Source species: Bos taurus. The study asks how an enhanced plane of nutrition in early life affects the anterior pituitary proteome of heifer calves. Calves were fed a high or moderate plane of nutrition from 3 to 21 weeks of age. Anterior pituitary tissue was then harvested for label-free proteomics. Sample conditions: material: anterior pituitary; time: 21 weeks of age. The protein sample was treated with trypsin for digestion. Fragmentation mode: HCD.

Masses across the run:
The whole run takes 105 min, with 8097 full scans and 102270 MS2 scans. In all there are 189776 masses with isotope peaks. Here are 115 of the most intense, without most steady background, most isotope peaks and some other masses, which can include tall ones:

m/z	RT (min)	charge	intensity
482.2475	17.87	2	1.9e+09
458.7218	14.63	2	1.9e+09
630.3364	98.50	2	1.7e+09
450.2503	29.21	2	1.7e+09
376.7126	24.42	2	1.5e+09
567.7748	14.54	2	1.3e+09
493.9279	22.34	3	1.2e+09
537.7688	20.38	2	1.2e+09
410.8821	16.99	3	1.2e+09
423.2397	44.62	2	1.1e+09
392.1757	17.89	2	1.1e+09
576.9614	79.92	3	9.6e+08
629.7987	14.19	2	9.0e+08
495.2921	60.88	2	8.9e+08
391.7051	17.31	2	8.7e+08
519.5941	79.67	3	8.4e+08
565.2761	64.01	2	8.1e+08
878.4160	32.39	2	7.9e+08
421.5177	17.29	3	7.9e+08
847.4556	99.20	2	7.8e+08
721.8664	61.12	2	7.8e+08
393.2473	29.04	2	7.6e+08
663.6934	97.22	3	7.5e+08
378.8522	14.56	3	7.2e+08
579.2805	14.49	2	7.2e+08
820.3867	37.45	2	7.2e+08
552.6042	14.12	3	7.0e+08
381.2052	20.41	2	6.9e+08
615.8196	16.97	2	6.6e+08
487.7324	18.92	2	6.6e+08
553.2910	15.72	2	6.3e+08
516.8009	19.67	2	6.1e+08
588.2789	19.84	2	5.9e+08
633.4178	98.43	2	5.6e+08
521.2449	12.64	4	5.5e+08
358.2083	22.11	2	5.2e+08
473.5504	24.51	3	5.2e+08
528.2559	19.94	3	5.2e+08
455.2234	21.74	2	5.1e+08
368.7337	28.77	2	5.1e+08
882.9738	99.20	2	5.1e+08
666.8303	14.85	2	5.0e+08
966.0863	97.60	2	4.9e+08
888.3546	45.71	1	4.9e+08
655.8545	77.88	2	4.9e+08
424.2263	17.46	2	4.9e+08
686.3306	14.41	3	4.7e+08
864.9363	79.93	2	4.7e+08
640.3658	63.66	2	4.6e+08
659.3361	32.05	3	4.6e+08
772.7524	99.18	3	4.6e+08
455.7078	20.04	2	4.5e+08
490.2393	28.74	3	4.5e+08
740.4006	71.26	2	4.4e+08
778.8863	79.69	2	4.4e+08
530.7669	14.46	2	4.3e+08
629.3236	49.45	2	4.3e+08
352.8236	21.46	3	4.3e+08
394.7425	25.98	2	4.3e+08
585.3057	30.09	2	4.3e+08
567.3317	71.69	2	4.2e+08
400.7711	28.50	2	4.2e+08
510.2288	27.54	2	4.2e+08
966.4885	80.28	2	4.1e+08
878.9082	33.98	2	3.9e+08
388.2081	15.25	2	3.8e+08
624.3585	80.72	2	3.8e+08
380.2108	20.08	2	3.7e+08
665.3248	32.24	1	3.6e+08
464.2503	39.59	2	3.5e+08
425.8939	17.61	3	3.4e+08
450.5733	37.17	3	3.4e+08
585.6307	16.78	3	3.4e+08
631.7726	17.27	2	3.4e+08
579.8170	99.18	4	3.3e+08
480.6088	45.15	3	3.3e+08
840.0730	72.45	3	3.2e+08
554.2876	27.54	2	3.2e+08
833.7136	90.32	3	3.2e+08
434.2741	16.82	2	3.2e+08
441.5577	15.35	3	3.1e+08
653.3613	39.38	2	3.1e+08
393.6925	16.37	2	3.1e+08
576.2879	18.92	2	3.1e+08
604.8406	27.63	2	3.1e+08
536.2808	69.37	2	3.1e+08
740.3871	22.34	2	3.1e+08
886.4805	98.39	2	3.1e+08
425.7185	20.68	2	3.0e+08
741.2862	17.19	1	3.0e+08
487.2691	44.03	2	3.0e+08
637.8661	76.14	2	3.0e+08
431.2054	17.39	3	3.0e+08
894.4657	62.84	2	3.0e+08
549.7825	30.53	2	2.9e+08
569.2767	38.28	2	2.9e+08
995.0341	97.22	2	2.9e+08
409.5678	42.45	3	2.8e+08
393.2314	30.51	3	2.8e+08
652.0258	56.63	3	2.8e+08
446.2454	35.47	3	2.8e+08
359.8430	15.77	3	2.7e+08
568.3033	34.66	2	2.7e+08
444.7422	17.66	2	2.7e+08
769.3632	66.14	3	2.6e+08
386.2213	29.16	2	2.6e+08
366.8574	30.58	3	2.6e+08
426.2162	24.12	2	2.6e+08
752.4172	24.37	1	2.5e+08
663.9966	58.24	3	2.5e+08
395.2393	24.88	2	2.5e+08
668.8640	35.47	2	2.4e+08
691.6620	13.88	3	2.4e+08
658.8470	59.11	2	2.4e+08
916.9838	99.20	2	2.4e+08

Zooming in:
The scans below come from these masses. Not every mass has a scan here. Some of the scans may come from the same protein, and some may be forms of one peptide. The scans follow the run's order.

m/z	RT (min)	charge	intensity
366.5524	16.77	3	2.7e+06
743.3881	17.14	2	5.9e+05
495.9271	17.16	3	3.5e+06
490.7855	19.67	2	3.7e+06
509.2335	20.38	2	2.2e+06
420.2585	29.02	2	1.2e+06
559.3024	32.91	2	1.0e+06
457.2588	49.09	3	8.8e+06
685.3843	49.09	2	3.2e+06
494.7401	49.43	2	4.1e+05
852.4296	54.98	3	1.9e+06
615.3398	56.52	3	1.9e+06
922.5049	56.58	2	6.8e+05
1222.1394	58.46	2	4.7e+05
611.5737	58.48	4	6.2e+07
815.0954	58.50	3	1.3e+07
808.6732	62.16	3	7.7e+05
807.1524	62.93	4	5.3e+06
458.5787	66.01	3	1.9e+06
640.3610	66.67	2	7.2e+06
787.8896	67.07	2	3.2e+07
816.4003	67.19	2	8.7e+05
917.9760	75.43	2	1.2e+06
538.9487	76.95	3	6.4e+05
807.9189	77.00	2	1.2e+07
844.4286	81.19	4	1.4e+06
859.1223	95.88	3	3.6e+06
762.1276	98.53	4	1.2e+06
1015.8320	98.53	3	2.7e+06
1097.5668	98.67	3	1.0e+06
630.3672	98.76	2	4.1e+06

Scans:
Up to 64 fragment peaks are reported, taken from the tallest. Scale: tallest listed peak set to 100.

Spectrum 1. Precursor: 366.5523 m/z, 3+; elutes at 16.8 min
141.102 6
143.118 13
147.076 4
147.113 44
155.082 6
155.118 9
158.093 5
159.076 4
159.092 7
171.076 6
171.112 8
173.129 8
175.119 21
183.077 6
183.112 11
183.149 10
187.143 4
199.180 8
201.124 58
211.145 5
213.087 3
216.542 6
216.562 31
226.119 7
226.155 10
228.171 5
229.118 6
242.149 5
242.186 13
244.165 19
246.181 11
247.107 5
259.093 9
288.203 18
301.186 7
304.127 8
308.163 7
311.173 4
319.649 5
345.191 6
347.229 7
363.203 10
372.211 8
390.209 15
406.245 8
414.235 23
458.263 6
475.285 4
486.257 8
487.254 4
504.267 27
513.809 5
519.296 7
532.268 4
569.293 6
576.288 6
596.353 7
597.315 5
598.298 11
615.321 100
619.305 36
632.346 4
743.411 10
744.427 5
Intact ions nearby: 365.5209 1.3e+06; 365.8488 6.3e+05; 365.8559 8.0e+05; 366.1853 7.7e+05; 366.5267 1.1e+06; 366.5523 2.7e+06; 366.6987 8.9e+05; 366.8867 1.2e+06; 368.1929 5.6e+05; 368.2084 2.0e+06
Candidates, best first:
#1 AGLLKPQTGGR, 99%
Source protein: Vacuolar protein sorting-associated protein 33A (VPS33A, A0A3Q1MEL9)
Fragment matches: y1+ at 175.12; y4+ at 390.21; y6+ at 615.32; y6++ at 308.16; y7+ at 743.41; y7++ at 372.21; y10++ at 513.81; b3+ at 242.15; y1-NH3+ at 158.09; y6-H2O+ at 597.32; y6-NH3+ at 598.30; y7-H2O++ at 363.20

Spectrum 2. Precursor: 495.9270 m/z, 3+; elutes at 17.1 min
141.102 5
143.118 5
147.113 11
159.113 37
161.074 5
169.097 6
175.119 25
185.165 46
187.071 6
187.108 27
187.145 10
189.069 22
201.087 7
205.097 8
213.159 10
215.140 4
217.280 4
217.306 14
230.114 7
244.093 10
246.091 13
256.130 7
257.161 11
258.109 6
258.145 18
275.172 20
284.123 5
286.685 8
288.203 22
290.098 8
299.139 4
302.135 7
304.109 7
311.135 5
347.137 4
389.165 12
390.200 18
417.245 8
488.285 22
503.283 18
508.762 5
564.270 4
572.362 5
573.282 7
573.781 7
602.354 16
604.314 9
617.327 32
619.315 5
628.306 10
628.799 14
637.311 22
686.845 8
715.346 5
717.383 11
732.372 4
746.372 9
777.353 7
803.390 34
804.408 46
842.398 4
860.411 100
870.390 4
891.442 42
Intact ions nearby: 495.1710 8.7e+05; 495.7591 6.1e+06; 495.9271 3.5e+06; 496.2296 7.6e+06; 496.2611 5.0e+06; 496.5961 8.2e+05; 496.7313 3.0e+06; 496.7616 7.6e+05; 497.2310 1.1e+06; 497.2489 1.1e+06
Candidates, best first:
#1 LVQEAEEDQRIR, 99%
Source protein: Olfactomedin like 1 (OLFML1, F1N583)
Fragment matches: y1+ at 175.12; y2+ at 288.20; y4+ at 572.36; y4++ at 286.69; y8++ at 508.76; y9++ at 573.28; y10++ at 637.31; y11++ at 686.85; b2+ at 213.16; y9-H2O++ at 564.27; y10-H2O++ at 628.31; y10-NH3++ at 628.80; a2+ at 185.17; y9++ M+1 at 573.78
Probably co-isolated: MGGEEAEIR/2 at m/z 496.23, with b2+ at 189.07; b3+ at 246.09; y3+ at 417.25; y4+ at 488.29; y5+ at 617.33; y6+ at 746.37; y7+ at 803.39; y8+ at 860.41

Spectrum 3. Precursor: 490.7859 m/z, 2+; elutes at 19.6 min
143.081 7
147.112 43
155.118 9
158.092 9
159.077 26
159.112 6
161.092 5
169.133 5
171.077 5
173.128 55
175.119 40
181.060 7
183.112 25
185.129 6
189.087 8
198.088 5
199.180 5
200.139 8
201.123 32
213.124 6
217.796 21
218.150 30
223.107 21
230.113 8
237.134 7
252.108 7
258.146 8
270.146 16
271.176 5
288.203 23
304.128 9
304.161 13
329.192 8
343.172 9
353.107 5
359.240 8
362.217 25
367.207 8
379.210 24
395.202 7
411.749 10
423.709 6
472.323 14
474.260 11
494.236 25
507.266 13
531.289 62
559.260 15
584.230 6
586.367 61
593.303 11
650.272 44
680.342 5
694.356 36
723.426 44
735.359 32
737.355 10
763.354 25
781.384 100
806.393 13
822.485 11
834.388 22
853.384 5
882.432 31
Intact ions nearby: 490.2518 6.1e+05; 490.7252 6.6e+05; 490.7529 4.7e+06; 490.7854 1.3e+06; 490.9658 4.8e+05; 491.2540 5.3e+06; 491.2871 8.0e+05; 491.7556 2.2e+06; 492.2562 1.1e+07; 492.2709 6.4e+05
Candidates, best first:
#1 SAVHNLALR, 99%
Source protein: Olfactomedin like 1 (OLFML1, F1N583)
Fragment matches: y1+ at 175.12; y2+ at 288.20; y3+ at 359.24; y4+ at 472.32; y5+ at 586.37; y6+ at 723.43; y6++ at 362.22; y7+ at 822.49; y7++ at 411.75; b2+ at 159.08; b3+ at 258.15; b4+ at 395.20; y1-NH3+ at 158.09; y2-NH3+ at 271.18; a4+ at 367.21
Probably co-isolated: QDGSVDFGR/2 at m/z 490.73, with y3+ at 379.21; y4+ at 494.24; y5+ at 593.30; y7+ at 737.36

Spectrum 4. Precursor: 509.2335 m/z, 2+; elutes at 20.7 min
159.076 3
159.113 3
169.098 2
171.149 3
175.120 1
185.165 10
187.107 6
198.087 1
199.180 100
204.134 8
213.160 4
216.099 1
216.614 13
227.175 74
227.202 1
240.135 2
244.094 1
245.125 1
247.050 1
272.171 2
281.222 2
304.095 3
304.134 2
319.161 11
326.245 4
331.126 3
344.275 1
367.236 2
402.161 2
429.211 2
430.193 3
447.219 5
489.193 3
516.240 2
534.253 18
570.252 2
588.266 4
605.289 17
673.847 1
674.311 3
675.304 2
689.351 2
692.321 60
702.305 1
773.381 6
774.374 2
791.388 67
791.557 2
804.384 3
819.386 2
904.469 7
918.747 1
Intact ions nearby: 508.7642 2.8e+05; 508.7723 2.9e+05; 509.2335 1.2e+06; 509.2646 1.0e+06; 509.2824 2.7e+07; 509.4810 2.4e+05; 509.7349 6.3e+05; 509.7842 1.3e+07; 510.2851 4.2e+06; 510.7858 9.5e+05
Candidates, best first:
#1 QDSRTQDAP, 30%
Source protein: Afadin (AFDN, A0A3Q1M9W3), if the peptide is right
Fragment matches: y2+ at 187.11; y4+ at 430.19; y7+ at 774.37; b2+ at 244.09; b3+ at 331.13; b5+ at 588.27; y2-H2O+ at 169.10; a2+ at 216.10

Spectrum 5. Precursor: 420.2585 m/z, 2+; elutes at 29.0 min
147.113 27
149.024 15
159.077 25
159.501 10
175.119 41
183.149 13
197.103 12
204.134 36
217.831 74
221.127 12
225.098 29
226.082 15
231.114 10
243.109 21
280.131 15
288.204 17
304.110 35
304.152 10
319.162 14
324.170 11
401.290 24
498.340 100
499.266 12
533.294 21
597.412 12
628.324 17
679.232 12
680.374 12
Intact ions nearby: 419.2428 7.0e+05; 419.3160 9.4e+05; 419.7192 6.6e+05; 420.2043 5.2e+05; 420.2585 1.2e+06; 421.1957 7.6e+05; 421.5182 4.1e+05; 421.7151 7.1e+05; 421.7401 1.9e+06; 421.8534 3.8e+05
Candidates, best first:
#1 QNVPIIR, 99%
Source protein: Vacuolar protein sorting-associated protein 53 homolog (VPS53, E1BJW7)
Fragment matches: y1+ at 175.12; y2+ at 288.20; y3+ at 401.29; y4+ at 498.34; y5+ at 597.41; b2+ at 243.11; b2-H2O+ at 225.10; b2-NH3+ at 226.08; b3-H2O+ at 324.17

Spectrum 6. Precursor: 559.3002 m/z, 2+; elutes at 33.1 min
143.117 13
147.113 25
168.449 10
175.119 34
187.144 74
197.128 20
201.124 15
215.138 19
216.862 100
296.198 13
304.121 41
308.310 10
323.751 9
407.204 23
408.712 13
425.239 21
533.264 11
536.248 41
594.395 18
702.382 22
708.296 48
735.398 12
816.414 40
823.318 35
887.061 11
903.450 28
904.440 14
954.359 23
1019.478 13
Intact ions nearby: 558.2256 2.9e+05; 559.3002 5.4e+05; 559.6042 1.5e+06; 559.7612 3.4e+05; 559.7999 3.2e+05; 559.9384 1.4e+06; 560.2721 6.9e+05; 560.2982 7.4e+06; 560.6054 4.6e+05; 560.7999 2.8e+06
Candidates, best first:
#1 TISNPEVVMK, 90%
Source protein: Afadin (AFDN, A0A3Q1M9W3)
Fragment matches: y1+ at 147.11; y6+ at 702.38; y7+ at 816.41; y7++ at 408.71; y8+ at 903.45; b2+ at 215.14; b2-H2O+ at 197.13; a2+ at 187.14; internal PEVV at 425.24

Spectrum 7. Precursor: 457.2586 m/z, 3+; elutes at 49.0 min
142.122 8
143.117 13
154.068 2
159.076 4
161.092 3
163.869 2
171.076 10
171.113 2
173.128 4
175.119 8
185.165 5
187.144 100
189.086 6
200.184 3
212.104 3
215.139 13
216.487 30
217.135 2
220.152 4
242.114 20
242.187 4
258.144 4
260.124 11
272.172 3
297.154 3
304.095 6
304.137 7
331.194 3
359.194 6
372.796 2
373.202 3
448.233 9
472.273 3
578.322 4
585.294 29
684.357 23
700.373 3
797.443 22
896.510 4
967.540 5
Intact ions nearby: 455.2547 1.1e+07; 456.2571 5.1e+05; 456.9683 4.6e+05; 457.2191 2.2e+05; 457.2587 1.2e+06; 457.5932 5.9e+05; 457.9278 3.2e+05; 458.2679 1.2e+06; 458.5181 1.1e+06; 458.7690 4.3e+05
Candidates, best first:
#1 TITSAVLVHC(+57.02)LR, 99%
Source protein: Carboxylic ester hydrolase (BREH1, F6RL89)
Fragment matches: y1+ at 175.12; y3+ at 448.23; y4+ at 585.29; y5+ at 684.36; y6+ at 797.44; y7+ at 896.51; y8+ at 967.54; y10++ at 578.32; b2+ at 215.14; a2+ at 187.14; internal AV-CO at 143.12; internal SA at 159.08; internal TS-CO at 161.09; internal TS-H2O at 171.08; internal AV at 171.11; internal TS at 189.09; internal TSA-H2O at 242.11; internal SAV at 258.14; internal TSA at 260.12; internal TSAV at 359.19

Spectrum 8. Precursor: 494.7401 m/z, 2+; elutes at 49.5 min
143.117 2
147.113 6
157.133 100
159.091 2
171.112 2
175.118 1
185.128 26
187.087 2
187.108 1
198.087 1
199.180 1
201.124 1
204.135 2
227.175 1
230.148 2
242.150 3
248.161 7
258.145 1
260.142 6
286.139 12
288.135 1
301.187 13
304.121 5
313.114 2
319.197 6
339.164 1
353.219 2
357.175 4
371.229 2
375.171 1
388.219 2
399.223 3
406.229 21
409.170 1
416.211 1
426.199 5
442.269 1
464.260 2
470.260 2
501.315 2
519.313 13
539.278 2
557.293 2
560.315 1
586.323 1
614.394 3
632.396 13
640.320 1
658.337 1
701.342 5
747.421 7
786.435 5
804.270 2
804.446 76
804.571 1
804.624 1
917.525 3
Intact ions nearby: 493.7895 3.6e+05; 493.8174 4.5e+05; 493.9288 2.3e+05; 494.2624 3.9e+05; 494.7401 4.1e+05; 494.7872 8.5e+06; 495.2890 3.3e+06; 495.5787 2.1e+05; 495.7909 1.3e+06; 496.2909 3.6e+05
Candidates, best first:
#1 TWDGLDPGK, 85%
Source protein: Phosphatidylethanolamine-binding protein 1 (PEBP1, P13696)
Fragment matches: y1+ at 147.11; y2+ at 204.14; y3+ at 301.19; y4+ at 416.21; y6+ at 586.32; y7+ at 701.34; b2+ at 288.14; y2-NH3+ at 187.11; a2+ at 260.14; a3+ at 375.17; imm W at 159.09

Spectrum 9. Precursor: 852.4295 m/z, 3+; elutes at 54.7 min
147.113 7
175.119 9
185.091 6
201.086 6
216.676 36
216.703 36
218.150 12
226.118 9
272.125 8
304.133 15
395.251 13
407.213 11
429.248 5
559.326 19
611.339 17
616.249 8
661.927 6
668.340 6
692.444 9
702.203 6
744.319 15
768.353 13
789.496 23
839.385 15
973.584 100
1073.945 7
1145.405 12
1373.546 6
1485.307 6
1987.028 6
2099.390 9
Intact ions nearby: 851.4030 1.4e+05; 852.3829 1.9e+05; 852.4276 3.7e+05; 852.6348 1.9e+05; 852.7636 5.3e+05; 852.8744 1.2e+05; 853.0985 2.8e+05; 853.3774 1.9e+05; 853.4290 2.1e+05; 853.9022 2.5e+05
Candidates, best first:
#1 AEAASDAQPSAASEGPAAPSPPPPLLR, 90%
Source protein: Synaptic vesicle membrane protein VAT-1 homolog (VAT1, F1MUP9)
Fragment matches: y1+ at 175.12; y6+ at 692.44; y7+ at 789.50; y7++ at 395.25; y9+ at 973.58; b2+ at 201.09; b3+ at 272.13; b7+ at 616.25; b8+ at 744.32; internal PS at 185.09; internal QP at 226.12

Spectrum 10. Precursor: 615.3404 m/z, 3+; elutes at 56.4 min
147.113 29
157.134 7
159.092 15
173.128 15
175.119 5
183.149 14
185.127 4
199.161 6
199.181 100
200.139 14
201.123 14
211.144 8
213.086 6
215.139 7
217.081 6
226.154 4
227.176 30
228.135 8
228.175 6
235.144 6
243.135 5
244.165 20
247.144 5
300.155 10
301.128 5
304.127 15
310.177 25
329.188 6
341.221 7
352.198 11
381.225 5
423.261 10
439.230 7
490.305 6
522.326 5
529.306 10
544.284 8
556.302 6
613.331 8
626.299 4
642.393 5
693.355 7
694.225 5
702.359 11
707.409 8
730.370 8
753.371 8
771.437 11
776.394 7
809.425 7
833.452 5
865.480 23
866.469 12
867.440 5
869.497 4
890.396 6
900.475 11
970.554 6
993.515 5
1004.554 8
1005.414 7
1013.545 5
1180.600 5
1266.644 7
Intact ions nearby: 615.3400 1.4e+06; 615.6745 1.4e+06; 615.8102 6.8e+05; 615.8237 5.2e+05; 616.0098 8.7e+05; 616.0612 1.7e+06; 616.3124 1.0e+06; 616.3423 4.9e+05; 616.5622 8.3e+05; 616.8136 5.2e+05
Candidates, best first:
#1 LILTHSWQGTGQVIYK, 99%
Source protein: Olfactomedin like 1 (OLFML1, F1N583)
Fragment matches: y1+ at 147.11; y2+ at 310.18; y3+ at 423.26; y4+ at 522.33; y6+ at 707.41; y8+ at 865.48; y11+ at 1266.64; y12++ at 702.36; y14++ at 809.43; b2+ at 227.18; y12-H2O++ at 693.36; a2+ at 199.18; internal QV-CO at 200.14; internal LT at 215.14; internal QV at 228.14; internal QVI at 341.22; internal LTH at 352.20; internal LTHS at 439.23; imm W at 159.09
Probably co-isolated: KVVYPDKPQLGMVDC(+57.02)WYHPK/4 at m/z 615.81, with y2+ at 244.17; y3+ at 381.23; b4+ at 490.31; y4+ at 544.28; y5+ at 730.37; y6+ at 890.40

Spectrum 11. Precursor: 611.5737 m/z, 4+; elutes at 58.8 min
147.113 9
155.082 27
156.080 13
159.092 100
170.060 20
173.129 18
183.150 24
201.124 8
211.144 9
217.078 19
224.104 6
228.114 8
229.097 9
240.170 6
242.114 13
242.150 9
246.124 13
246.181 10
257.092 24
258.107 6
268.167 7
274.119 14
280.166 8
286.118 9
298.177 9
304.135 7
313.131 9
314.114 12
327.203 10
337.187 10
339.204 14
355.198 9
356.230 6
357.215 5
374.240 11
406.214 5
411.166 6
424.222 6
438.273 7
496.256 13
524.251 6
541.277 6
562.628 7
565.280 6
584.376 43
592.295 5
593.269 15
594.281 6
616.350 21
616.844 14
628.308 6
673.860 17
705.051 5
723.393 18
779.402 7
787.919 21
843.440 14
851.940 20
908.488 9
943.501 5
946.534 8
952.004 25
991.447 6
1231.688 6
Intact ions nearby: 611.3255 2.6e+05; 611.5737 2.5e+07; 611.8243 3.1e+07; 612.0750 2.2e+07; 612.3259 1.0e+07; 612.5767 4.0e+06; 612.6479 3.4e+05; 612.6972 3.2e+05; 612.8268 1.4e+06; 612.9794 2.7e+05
Candidates, best first:
#1 WSGPLSLQEVDERPQHPLQVK, 99%
Source protein: Phosphatidylethanolamine-binding protein 1 (PEBP1, P13696)
Fragment matches: y1+ at 147.11; y2+ at 246.18; y3+ at 374.24; y5+ at 584.38; y10+ at 1231.69; y10++ at 616.35; y11++ at 673.86; y12++ at 723.39; y13++ at 787.92; y14++ at 851.94; y15++ at 908.49; y16++ at 952.00; y18+++ at 705.05; b2+ at 274.12; b5+ at 541.28; b6+ at 628.31; y3-H2O+ at 356.23; y3-NH3+ at 357.22; y13-NH3++ at 779.40; y14-NH3++ at 843.44; y16-NH3++ at 943.50; b3-H2O+ at 313.13; a2+ at 246.12; internal GP at 155.08; internal LS-CO at 173.13; internal PL-CO at 183.15; internal LS at 201.12; internal PL at 211.14; internal SGP-H2O at 224.10; internal SGP at 242.11; internal LQ at 242.15; internal QE at 258.11; internal GPL at 268.17; internal PLS-H2O at 280.17; internal PLS at 298.18; internal PLQ at 339.20; internal SGPL at 355.20; internal PLQV at 438.27; imm W at 159.09

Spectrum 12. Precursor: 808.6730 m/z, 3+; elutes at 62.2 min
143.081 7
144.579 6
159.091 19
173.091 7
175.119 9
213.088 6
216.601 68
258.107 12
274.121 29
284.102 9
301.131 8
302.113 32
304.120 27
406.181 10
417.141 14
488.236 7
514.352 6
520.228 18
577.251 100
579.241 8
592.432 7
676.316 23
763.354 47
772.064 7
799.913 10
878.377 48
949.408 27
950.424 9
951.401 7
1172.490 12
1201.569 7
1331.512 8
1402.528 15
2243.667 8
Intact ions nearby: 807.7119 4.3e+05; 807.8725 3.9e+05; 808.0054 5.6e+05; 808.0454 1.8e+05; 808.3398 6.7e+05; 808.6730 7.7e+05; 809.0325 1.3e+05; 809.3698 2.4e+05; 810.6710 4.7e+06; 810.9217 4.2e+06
Candidates, best first:
#1 DWDSPYSHDLDAAADSVGNAC(+57.02)R picked at isotope +2, 99%
Source protein: 5'-3' exonuclease PLD3 (PLD3, Q2KJJ8)
Fragment matches: y1+ at 175.12; y3+ at 406.18; y4+ at 520.23; y5+ at 577.25; y6+ at 676.32; y7+ at 763.35; y8+ at 878.38; y9+ at 949.41; b2+ at 302.11; b3+ at 417.14; b11+ at 1331.51; b12+ at 1402.53; y18-NH3++ at 951.40; b2-H2O+ at 284.10; a2+ at 274.12; internal AA at 143.08; internal DAA at 258.11; imm W at 159.09

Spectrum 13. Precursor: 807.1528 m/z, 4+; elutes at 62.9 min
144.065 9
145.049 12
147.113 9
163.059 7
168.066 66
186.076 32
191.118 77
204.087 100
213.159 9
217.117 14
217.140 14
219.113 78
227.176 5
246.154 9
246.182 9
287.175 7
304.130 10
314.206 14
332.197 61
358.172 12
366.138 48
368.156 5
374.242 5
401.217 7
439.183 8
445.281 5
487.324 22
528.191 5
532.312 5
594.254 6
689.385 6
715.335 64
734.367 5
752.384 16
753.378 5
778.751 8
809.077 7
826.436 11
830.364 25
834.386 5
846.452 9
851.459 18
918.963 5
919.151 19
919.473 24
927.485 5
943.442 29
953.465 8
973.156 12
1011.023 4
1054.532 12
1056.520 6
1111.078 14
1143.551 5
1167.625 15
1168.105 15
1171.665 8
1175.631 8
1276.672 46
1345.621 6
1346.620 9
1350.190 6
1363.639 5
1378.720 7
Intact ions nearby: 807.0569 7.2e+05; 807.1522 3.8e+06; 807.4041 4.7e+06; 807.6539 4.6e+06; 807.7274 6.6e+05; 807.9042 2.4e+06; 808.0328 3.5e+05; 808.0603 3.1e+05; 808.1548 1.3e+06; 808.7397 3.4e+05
Candidates, best first:
#1 AFLLSLAALRDNHTHSDIQVK with an N-glycan of about 876 Da, composition not settled, 90%
Source protein: 5'-3' exonuclease PLD3 (PLD3, Q2KJJ8)
Fragment matches: y1+ at 147.11; y2+ at 246.18; y3+ at 374.24; y4+ at 487.32; y6+ at 689.39; y7+ at 826.44; y8+ at 927.49; b2+ at 219.11; b3+ at 332.20; b4+ at 445.28; b5+ at 532.31; a2+ at 191.12; HexNAc fragment at 144.07; HexNAc-2H2O at 168.07; HexNAc-H2O at 186.08; HexNAc at 204.09; HexHexNAc at 366.14; Hex2HexNAc at 528.19; Y1+++ at 851.46; Y2+++ at 919.15; Y3+++ at 973.16; Y1++ at 1276.67; internal LL at 227.18; internal LLS at 314.21

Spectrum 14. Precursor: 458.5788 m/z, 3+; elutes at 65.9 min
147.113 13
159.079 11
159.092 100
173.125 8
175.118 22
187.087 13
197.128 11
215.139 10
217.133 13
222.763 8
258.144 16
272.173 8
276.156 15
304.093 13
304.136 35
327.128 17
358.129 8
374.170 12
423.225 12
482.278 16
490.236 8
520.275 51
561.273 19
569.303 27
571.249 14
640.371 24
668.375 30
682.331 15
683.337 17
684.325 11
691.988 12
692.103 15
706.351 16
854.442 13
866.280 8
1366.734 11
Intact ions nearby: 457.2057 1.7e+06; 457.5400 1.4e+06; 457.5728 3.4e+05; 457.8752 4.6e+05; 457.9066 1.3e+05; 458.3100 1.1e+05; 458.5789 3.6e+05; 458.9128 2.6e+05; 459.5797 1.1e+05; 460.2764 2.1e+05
Candidates, best first:
#1 PRIDSVWPFEK, 99%
Source protein: Synaptic vesicle membrane protein VAT-1 homolog (VAT1, F1MUP9)
Fragment matches: y1+ at 147.11; y2+ at 276.16; y3+ at 423.23; y4+ at 520.28; y5+ at 706.35; b4+ at 482.28; b5+ at 569.30; b6+ at 668.38; b7+ at 854.44; y2-H2O+ at 258.14; b3-H2O++ at 175.12; internal PFE at 374.17; imm W at 159.09

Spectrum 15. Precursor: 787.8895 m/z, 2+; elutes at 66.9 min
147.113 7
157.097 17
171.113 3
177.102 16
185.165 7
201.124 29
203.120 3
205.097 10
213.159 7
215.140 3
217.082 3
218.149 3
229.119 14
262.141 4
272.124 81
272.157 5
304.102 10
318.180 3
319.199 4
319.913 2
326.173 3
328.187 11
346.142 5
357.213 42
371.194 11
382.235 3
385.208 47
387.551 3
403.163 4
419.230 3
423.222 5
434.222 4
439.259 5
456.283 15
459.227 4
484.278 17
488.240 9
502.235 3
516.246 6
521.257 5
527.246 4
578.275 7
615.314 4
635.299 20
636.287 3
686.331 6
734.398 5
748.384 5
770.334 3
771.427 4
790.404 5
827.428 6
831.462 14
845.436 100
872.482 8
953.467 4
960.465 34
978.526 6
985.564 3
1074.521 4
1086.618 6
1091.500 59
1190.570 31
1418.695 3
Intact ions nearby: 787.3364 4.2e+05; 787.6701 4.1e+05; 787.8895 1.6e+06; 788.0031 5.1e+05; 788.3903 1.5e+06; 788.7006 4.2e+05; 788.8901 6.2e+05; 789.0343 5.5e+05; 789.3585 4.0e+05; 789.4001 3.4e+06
Candidates, best first:
#1 GVDIVMDPLGGSDTAK, 99%
Source protein: Synaptic vesicle membrane protein VAT-1 homolog (VAT1, F1MUP9)
Fragment matches: y1+ at 147.11; y2+ at 218.15; y3+ at 319.20; y4+ at 434.22; y5+ at 521.26; y6+ at 578.28; y7+ at 635.30; y8+ at 748.38; y9+ at 845.44; y9++ at 423.22; y10+ at 960.47; y11+ at 1091.50; y12+ at 1190.57; y14+ at 1418.70; b2+ at 157.10; b3+ at 272.12; b4+ at 385.21; b5+ at 484.28; b6+ at 615.31; y2-NH3+ at 201.12; y9-H2O+ at 827.43; a4+ at 357.21; a5+ at 456.28; internal LG at 171.11; internal IV-CO at 185.17; internal IV at 213.16; internal DT at 217.08; internal DI at 229.12; internal DPL at 326.17; internal VDI at 328.19; internal VMD at 346.14; internal DIVM at 459.23; internal PLGGSD at 527.25

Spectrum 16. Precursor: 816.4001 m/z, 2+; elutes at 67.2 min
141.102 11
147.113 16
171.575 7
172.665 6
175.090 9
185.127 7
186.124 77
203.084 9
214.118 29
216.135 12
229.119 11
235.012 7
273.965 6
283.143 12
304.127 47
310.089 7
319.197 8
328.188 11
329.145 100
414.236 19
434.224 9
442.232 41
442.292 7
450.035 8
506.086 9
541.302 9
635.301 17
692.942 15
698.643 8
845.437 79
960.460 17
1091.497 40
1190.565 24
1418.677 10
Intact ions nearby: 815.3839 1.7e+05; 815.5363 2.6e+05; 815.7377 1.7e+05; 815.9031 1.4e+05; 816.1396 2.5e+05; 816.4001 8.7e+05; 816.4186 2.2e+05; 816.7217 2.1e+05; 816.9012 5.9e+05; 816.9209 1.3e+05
Relative to scan 15, the neutral mass is about 57.02 Da heavier. Recurring here: scan 15's y3+, y4+, y7+, y9+, y10+, y11+, y12+ and y14+. Shifted by that mass: scan 15's b2+ to 214.12, b3+ to 329.15, b4+ to 442.23, b5+ to 541.30.
Candidates, best first:
#1 (+57.02)-GVDIVMDPLGGSDTAK, 70%
Source protein: Synaptic vesicle membrane protein VAT-1 homolog (VAT1, F1MUP9), if the peptide is right
Fragment matches: y1+ at 147.11; y3+ at 319.20; y4+ at 434.22; y7+ at 635.30; y9+ at 845.44; y10+ at 960.46; y11+ at 1091.50; y12+ at 1190.57; y14+ at 1418.68; b2+ at 214.12; b3+ at 329.15; b4+ at 442.23; b5+ at 541.30; a2+ at 186.12; a4+ at 414.24; internal DI at 229.12; internal VDI at 328.19

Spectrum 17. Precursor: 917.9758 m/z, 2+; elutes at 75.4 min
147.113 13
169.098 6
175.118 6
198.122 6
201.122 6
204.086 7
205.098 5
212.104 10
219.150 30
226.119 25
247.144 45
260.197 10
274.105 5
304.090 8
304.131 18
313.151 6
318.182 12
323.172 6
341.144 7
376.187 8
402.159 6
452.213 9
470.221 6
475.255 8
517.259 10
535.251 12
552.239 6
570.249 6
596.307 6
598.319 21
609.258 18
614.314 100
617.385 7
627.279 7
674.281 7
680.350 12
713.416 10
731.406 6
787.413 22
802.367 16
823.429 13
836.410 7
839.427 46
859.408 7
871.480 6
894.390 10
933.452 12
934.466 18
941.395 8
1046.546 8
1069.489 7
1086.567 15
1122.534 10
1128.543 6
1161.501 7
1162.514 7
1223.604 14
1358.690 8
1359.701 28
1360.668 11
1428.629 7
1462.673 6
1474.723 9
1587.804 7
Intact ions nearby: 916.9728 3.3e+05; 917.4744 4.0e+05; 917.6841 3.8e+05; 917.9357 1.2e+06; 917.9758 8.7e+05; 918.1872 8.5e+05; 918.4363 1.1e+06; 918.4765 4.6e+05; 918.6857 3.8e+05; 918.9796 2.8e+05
Candidates, best first:
#1 GFLFFHSQGTPNEIIK, 90%
Source protein: Olfactomedin like 1 (OLFML1, F1N583)
Fragment matches: y1+ at 147.11; y2+ at 260.20; y6+ at 713.42; y8+ at 871.48; y10+ at 1086.57; b2+ at 205.10; b3+ at 318.18; b7+ at 836.41; b10+ at 1122.53; b13+ at 1462.67

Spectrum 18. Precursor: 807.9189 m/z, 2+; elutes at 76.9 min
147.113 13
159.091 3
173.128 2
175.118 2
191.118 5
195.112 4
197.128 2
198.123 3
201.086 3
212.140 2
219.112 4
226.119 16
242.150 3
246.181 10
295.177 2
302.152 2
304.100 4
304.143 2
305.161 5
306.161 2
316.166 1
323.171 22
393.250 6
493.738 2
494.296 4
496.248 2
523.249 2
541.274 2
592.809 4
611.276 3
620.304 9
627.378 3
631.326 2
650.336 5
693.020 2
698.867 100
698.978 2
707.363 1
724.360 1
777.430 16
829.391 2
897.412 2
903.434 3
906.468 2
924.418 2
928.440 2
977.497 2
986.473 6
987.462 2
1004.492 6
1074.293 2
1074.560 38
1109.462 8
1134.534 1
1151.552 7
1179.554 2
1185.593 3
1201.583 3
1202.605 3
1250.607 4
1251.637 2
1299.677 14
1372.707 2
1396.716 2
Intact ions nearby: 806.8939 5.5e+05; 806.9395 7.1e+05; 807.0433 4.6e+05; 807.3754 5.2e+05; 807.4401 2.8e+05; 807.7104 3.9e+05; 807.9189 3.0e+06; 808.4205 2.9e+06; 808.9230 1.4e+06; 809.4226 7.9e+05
Candidates, best first:
#1 FAPPQPAEPWTFVK, 99%
Source protein: Carboxylic ester hydrolase (BREH1, F6RL89)
Fragment matches: y1+ at 147.11; y2+ at 246.18; y3+ at 393.25; y4+ at 494.30; y6+ at 777.43; y7+ at 906.47; y8+ at 977.50; y9+ at 1074.56; y10+ at 1202.61; y11+ at 1299.68; y11++ at 650.34; y12+ at 1396.72; y12++ at 698.87; b2+ at 219.11; b3+ at 316.17; b5+ at 541.27; y10-NH3+ at 1185.59; y10-H2O++ at 592.81; a2+ at 191.12; internal PP at 195.11; internal PQ-CO at 198.12; internal AE at 201.09; internal PQ at 226.12; internal PPQ at 323.17; internal PQPAE at 523.25; internal PPQPAE at 620.30; internal PWTFV at 631.33; imm W at 159.09

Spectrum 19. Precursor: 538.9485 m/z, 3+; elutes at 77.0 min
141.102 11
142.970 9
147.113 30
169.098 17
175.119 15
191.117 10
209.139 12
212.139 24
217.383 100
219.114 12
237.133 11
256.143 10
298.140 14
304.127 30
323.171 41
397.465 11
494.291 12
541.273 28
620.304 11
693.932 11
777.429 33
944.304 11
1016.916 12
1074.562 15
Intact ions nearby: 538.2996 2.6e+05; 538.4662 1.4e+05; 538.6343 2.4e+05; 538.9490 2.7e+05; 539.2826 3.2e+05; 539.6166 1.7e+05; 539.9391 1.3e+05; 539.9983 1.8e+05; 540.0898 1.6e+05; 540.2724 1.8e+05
Same neutral mass as scan 18, in a different charge state and at about the same time. Shared peaks include that scan's b2+, b5+, y1+, y4+, y6+ and y9+.
Candidates, best first:
#1 FAPPQPAEPWTFVK, 90%
Source protein: Carboxylic ester hydrolase (BREH1, F6RL89)
Fragment matches: y1+ at 147.11; y4+ at 494.29; y6+ at 777.43; y9+ at 1074.56; b2+ at 219.11; b5+ at 541.27; a2+ at 191.12; internal PAE at 298.14; internal PPQ at 323.17; internal PPQPAE at 620.30

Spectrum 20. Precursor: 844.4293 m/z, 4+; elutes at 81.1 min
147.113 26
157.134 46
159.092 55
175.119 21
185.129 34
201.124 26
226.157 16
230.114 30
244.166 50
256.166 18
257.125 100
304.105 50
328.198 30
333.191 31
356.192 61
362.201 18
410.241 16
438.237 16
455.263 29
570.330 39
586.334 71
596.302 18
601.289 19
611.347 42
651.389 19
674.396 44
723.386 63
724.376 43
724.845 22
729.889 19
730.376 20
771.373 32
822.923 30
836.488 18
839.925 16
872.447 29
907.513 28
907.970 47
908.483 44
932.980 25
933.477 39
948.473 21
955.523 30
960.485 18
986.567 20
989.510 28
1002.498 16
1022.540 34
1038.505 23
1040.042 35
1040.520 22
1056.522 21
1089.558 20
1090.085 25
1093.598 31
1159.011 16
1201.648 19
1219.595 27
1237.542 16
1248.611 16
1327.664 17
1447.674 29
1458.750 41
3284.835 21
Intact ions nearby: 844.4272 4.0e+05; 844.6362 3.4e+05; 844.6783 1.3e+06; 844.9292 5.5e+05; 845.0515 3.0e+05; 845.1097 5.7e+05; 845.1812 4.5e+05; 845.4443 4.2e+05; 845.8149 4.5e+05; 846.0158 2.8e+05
Candidates, best first:
#1 ALAYQHSPSTYIDLAVDEHGLWAIHSGPGIR, 99%
Source protein: Olfactomedin like 1 (OLFML1, F1N583)
Fragment matches: y1+ at 175.12; y6+ at 586.33; y7+ at 723.39; y7++ at 362.20; y8+ at 836.49; y9+ at 907.51; y10+ at 1093.60; y15++ at 822.92; y16++ at 872.45; y17++ at 907.97; y28+++ at 1040.52; b2+ at 185.13; b3+ at 256.17; b7+ at 771.37; b10+ at 1056.52; b11+ at 1219.60; b13+ at 1447.67; y3-NH3+ at 328.20; y18-H2O++ at 955.52; b10-H2O+ at 1038.51; b11-H2O++ at 601.29; a2+ at 157.13; p-H2O++++ at 839.93; imm W at 159.09

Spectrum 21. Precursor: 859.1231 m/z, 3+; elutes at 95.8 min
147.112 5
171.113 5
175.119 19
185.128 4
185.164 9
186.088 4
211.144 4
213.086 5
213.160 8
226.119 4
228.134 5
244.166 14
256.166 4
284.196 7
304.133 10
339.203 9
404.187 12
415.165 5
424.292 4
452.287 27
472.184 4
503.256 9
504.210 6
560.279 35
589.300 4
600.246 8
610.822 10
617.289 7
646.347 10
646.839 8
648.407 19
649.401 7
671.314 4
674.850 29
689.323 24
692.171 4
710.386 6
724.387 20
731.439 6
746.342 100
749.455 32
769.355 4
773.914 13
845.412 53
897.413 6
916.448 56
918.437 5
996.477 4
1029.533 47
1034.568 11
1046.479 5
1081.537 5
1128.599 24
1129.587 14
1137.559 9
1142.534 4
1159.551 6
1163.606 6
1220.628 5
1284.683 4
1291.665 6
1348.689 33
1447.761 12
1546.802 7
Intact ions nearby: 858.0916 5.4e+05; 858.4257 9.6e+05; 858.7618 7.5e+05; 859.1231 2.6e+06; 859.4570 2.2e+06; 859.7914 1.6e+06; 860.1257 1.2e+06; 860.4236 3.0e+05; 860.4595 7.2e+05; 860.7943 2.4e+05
Candidates, best first:
#1 LPQLPVTPGMEGAGVVIAVGEGVNDR, 98%
Source protein: Synaptic vesicle membrane protein VAT-1 homolog (VAT1, F1MUP9)
Fragment matches: y1+ at 175.12; y3+ at 404.19; y4+ at 503.26; y5+ at 560.28; y6+ at 689.32; y7+ at 746.34; y8+ at 845.41; y9+ at 916.45; y10+ at 1029.53; y11+ at 1128.60; y13+ at 1284.68; b2+ at 211.14; b3+ at 339.20; b4+ at 452.29; b6+ at 648.41; b7+ at 749.46; b10+ at 1034.57; b11+ at 1163.61; b12+ at 1220.63; b13+ at 1291.67; b14+ at 1348.69; b15+ at 1447.76; y6-H2O+ at 671.31; b7-H2O+ at 731.44; a4+ at 424.29; internal AV at 171.11; internal IA at 185.13; internal VI-CO at 185.16; internal GAG at 186.09; internal VI at 213.16; internal PQ at 226.12; internal AGV at 228.13; internal GVV at 256.17; internal VIA at 284.20; internal PGME at 415.17; internal PGMEG at 472.18

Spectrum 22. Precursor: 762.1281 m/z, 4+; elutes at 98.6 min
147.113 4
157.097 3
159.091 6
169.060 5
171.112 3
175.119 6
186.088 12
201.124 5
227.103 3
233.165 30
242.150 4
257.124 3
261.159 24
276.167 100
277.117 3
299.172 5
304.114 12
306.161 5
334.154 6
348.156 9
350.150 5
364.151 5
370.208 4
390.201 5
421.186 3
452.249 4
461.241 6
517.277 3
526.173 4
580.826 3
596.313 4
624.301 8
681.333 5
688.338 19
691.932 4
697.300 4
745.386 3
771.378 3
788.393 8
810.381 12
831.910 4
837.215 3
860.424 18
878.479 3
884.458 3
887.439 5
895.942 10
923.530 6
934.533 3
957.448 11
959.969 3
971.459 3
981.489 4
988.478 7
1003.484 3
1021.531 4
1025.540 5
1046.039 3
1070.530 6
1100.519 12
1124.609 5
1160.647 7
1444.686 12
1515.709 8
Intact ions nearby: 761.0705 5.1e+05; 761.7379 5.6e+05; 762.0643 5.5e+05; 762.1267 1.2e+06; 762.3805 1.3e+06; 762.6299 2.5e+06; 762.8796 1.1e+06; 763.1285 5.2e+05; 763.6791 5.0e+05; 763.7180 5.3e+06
Candidates, best first:
#1 IFEAYWFLGQAGSSIPSTWPRPYDTR, 99%
Source protein: 5'-3' exonuclease PLD3 (PLD3, Q2KJJ8)
Fragment matches: y1+ at 175.12; y2+ at 276.17; y11++ at 688.34; y13++ at 788.39; y14++ at 831.91; y15++ at 860.42; y16++ at 895.94; y17++ at 959.97; y18++ at 988.48; b2+ at 261.16; b3+ at 390.20; b4+ at 461.24; b5+ at 624.30; b6+ at 810.38; b7+ at 957.45; b8+ at 1070.53; y7-NH3+ at 887.44; a2+ at 233.17; internal LG at 171.11; internal GQ at 186.09; internal SI at 201.12; internal GQA at 257.12; internal FE at 277.12; internal LGQ at 299.17; internal WF-CO at 306.16; internal WF at 334.15; internal FEA at 348.16; internal YW at 350.15; internal EAY at 364.15; internal LGQA at 370.21; internal AYW at 421.19; imm W at 159.09

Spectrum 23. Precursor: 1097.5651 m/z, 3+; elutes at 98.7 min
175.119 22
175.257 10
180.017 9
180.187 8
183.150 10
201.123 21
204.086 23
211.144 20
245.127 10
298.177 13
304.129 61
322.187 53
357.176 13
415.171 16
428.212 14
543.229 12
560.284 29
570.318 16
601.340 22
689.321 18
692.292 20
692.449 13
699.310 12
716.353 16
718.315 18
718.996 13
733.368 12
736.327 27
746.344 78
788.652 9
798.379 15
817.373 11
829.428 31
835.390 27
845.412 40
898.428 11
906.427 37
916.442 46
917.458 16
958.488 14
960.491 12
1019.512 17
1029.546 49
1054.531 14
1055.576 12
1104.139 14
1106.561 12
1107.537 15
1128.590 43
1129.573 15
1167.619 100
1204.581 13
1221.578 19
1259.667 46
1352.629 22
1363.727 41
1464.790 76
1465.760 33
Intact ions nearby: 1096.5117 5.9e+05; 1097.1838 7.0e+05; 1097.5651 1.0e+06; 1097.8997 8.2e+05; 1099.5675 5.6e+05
Relative to scan 21, this peptide measures about 715.33 Da heavier. Shared peaks include scan 21's y1+, y5+, y6+, y7+, y8+, y9+, y10+ and y11+. Shifted by that mass: that scan's b3+ to 1054.53 (b9+ here), b4+ to 1167.62 (b10+ here), b6+ to 1363.73 (b12+ here), b7+ to 1464.79 (b13+ here).
Candidates, best first:
#1 (-17.03)-QGLYDRLPQLPVTPGMEGAGVVIAVGEGVNDR, 90%
Source protein: Synaptic vesicle membrane protein VAT-1 homolog (VAT1, F1MUP9)
Fragment matches: y1+ at 175.12; y5+ at 560.28; y6+ at 689.32; y7+ at 746.34; y8+ at 845.41; y9+ at 916.44; y10+ at 1029.55; y11+ at 1128.59; b7+ at 829.43; b9+ at 1054.53; b10+ at 1167.62; b12+ at 1363.73; b13+ at 1464.79; y9-H2O+ at 898.43; b6-NH3+ at 699.31; internal LP-CO at 183.15; internal VT at 201.12; internal LP at 211.14; internal PVT at 298.18; internal AVGE at 357.18

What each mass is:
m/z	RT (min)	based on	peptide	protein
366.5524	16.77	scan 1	AGLLKPQTGGR	VPS33A
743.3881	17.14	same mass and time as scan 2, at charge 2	LVQEAEEDQRIR	OLFML1
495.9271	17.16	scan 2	LVQEAEEDQRIR	OLFML1
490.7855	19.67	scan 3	SAVHNLALR	OLFML1
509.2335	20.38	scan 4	QDSRTQDAP (only a guess)	AFDN, if the peptide is right
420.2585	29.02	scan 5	QNVPIIR	VPS53
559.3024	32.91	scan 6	TISNPEVVMK	AFDN
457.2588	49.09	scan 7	TITSAVLVHC(+57.02)LR	BREH1
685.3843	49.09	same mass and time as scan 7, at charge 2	TITSAVLVHC(+57.02)LR	BREH1
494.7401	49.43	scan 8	TWDGLDPGK	PEBP1
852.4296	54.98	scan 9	AEAASDAQPSAASEGPAAPSPPPPLLR	VAT1
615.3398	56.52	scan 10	LILTHSWQGTGQVIYK	OLFML1
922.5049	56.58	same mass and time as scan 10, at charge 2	LILTHSWQGTGQVIYK	OLFML1
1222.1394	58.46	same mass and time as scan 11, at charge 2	WSGPLSLQEVDERPQHPLQVK	PEBP1
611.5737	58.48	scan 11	WSGPLSLQEVDERPQHPLQVK	PEBP1
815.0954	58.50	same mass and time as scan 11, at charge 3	WSGPLSLQEVDERPQHPLQVK	PEBP1
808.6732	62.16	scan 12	DWDSPYSHDLDAAADSVGNAC(+57.02)R picked at isotope +2	PLD3
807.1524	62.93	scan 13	AFLLSLAALRDNHTHSDIQVK carrying about 876 Da of N-glycan of unsettled composition	PLD3
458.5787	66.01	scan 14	PRIDSVWPFEK	VAT1
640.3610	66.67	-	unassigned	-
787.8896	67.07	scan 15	GVDIVMDPLGGSDTAK	VAT1
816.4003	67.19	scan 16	(+57.02)-GVDIVMDPLGGSDTAK (uncertain)	VAT1, if the peptide is right
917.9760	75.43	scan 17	GFLFFHSQGTPNEIIK	OLFML1
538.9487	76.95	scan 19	FAPPQPAEPWTFVK	BREH1
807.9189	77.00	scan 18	FAPPQPAEPWTFVK	BREH1
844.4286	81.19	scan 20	ALAYQHSPSTYIDLAVDEHGLWAIHSGPGIR	OLFML1
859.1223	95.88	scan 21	LPQLPVTPGMEGAGVVIAVGEGVNDR	VAT1
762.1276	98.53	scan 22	IFEAYWFLGQAGSSIPSTWPRPYDTR	PLD3
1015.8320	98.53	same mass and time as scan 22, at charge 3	IFEAYWFLGQAGSSIPSTWPRPYDTR	PLD3
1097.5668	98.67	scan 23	(-17.03)-QGLYDRLPQLPVTPGMEGAGVVIAVGEGVNDR	VAT1
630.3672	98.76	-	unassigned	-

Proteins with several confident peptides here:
- Scans 2, 3, 10, 17 and 20: 5 peptides of Olfactomedin like 1 (OLFML1, F1N583). These scans cover residues 83-91, 123-134, 207-238 and 259-289 of its 402 residues.
- Scans 7, 18 and 19: 2 peptides of Carboxylic ester hydrolase (BREH1, F6RL89). These scans cover residues 66-79 and 276-287 of its 567 residues.
- Scans 8 and 11: 2 peptides of Phosphatidylethanolamine-binding protein 1 (PEBP1, P13696). These scans cover residues 8-28 and 54-62 of its 187 residues.
- Scans 9, 14, 15, 21 and 23: 5 peptides of Synaptic vesicle membrane protein VAT-1 homolog (VAT1, F1MUP9). These scans cover residues 32-58, 106-137, 265-280 and 365-375 of its 402 residues. Scan 16 may belong here too.
- Scans 12, 13 and 22: 3 peptides of 5'-3' exonuclease PLD3 (PLD3, Q2KJJ8). These scans cover residues 247-272, 376-396 and 467-488 of its 490 residues.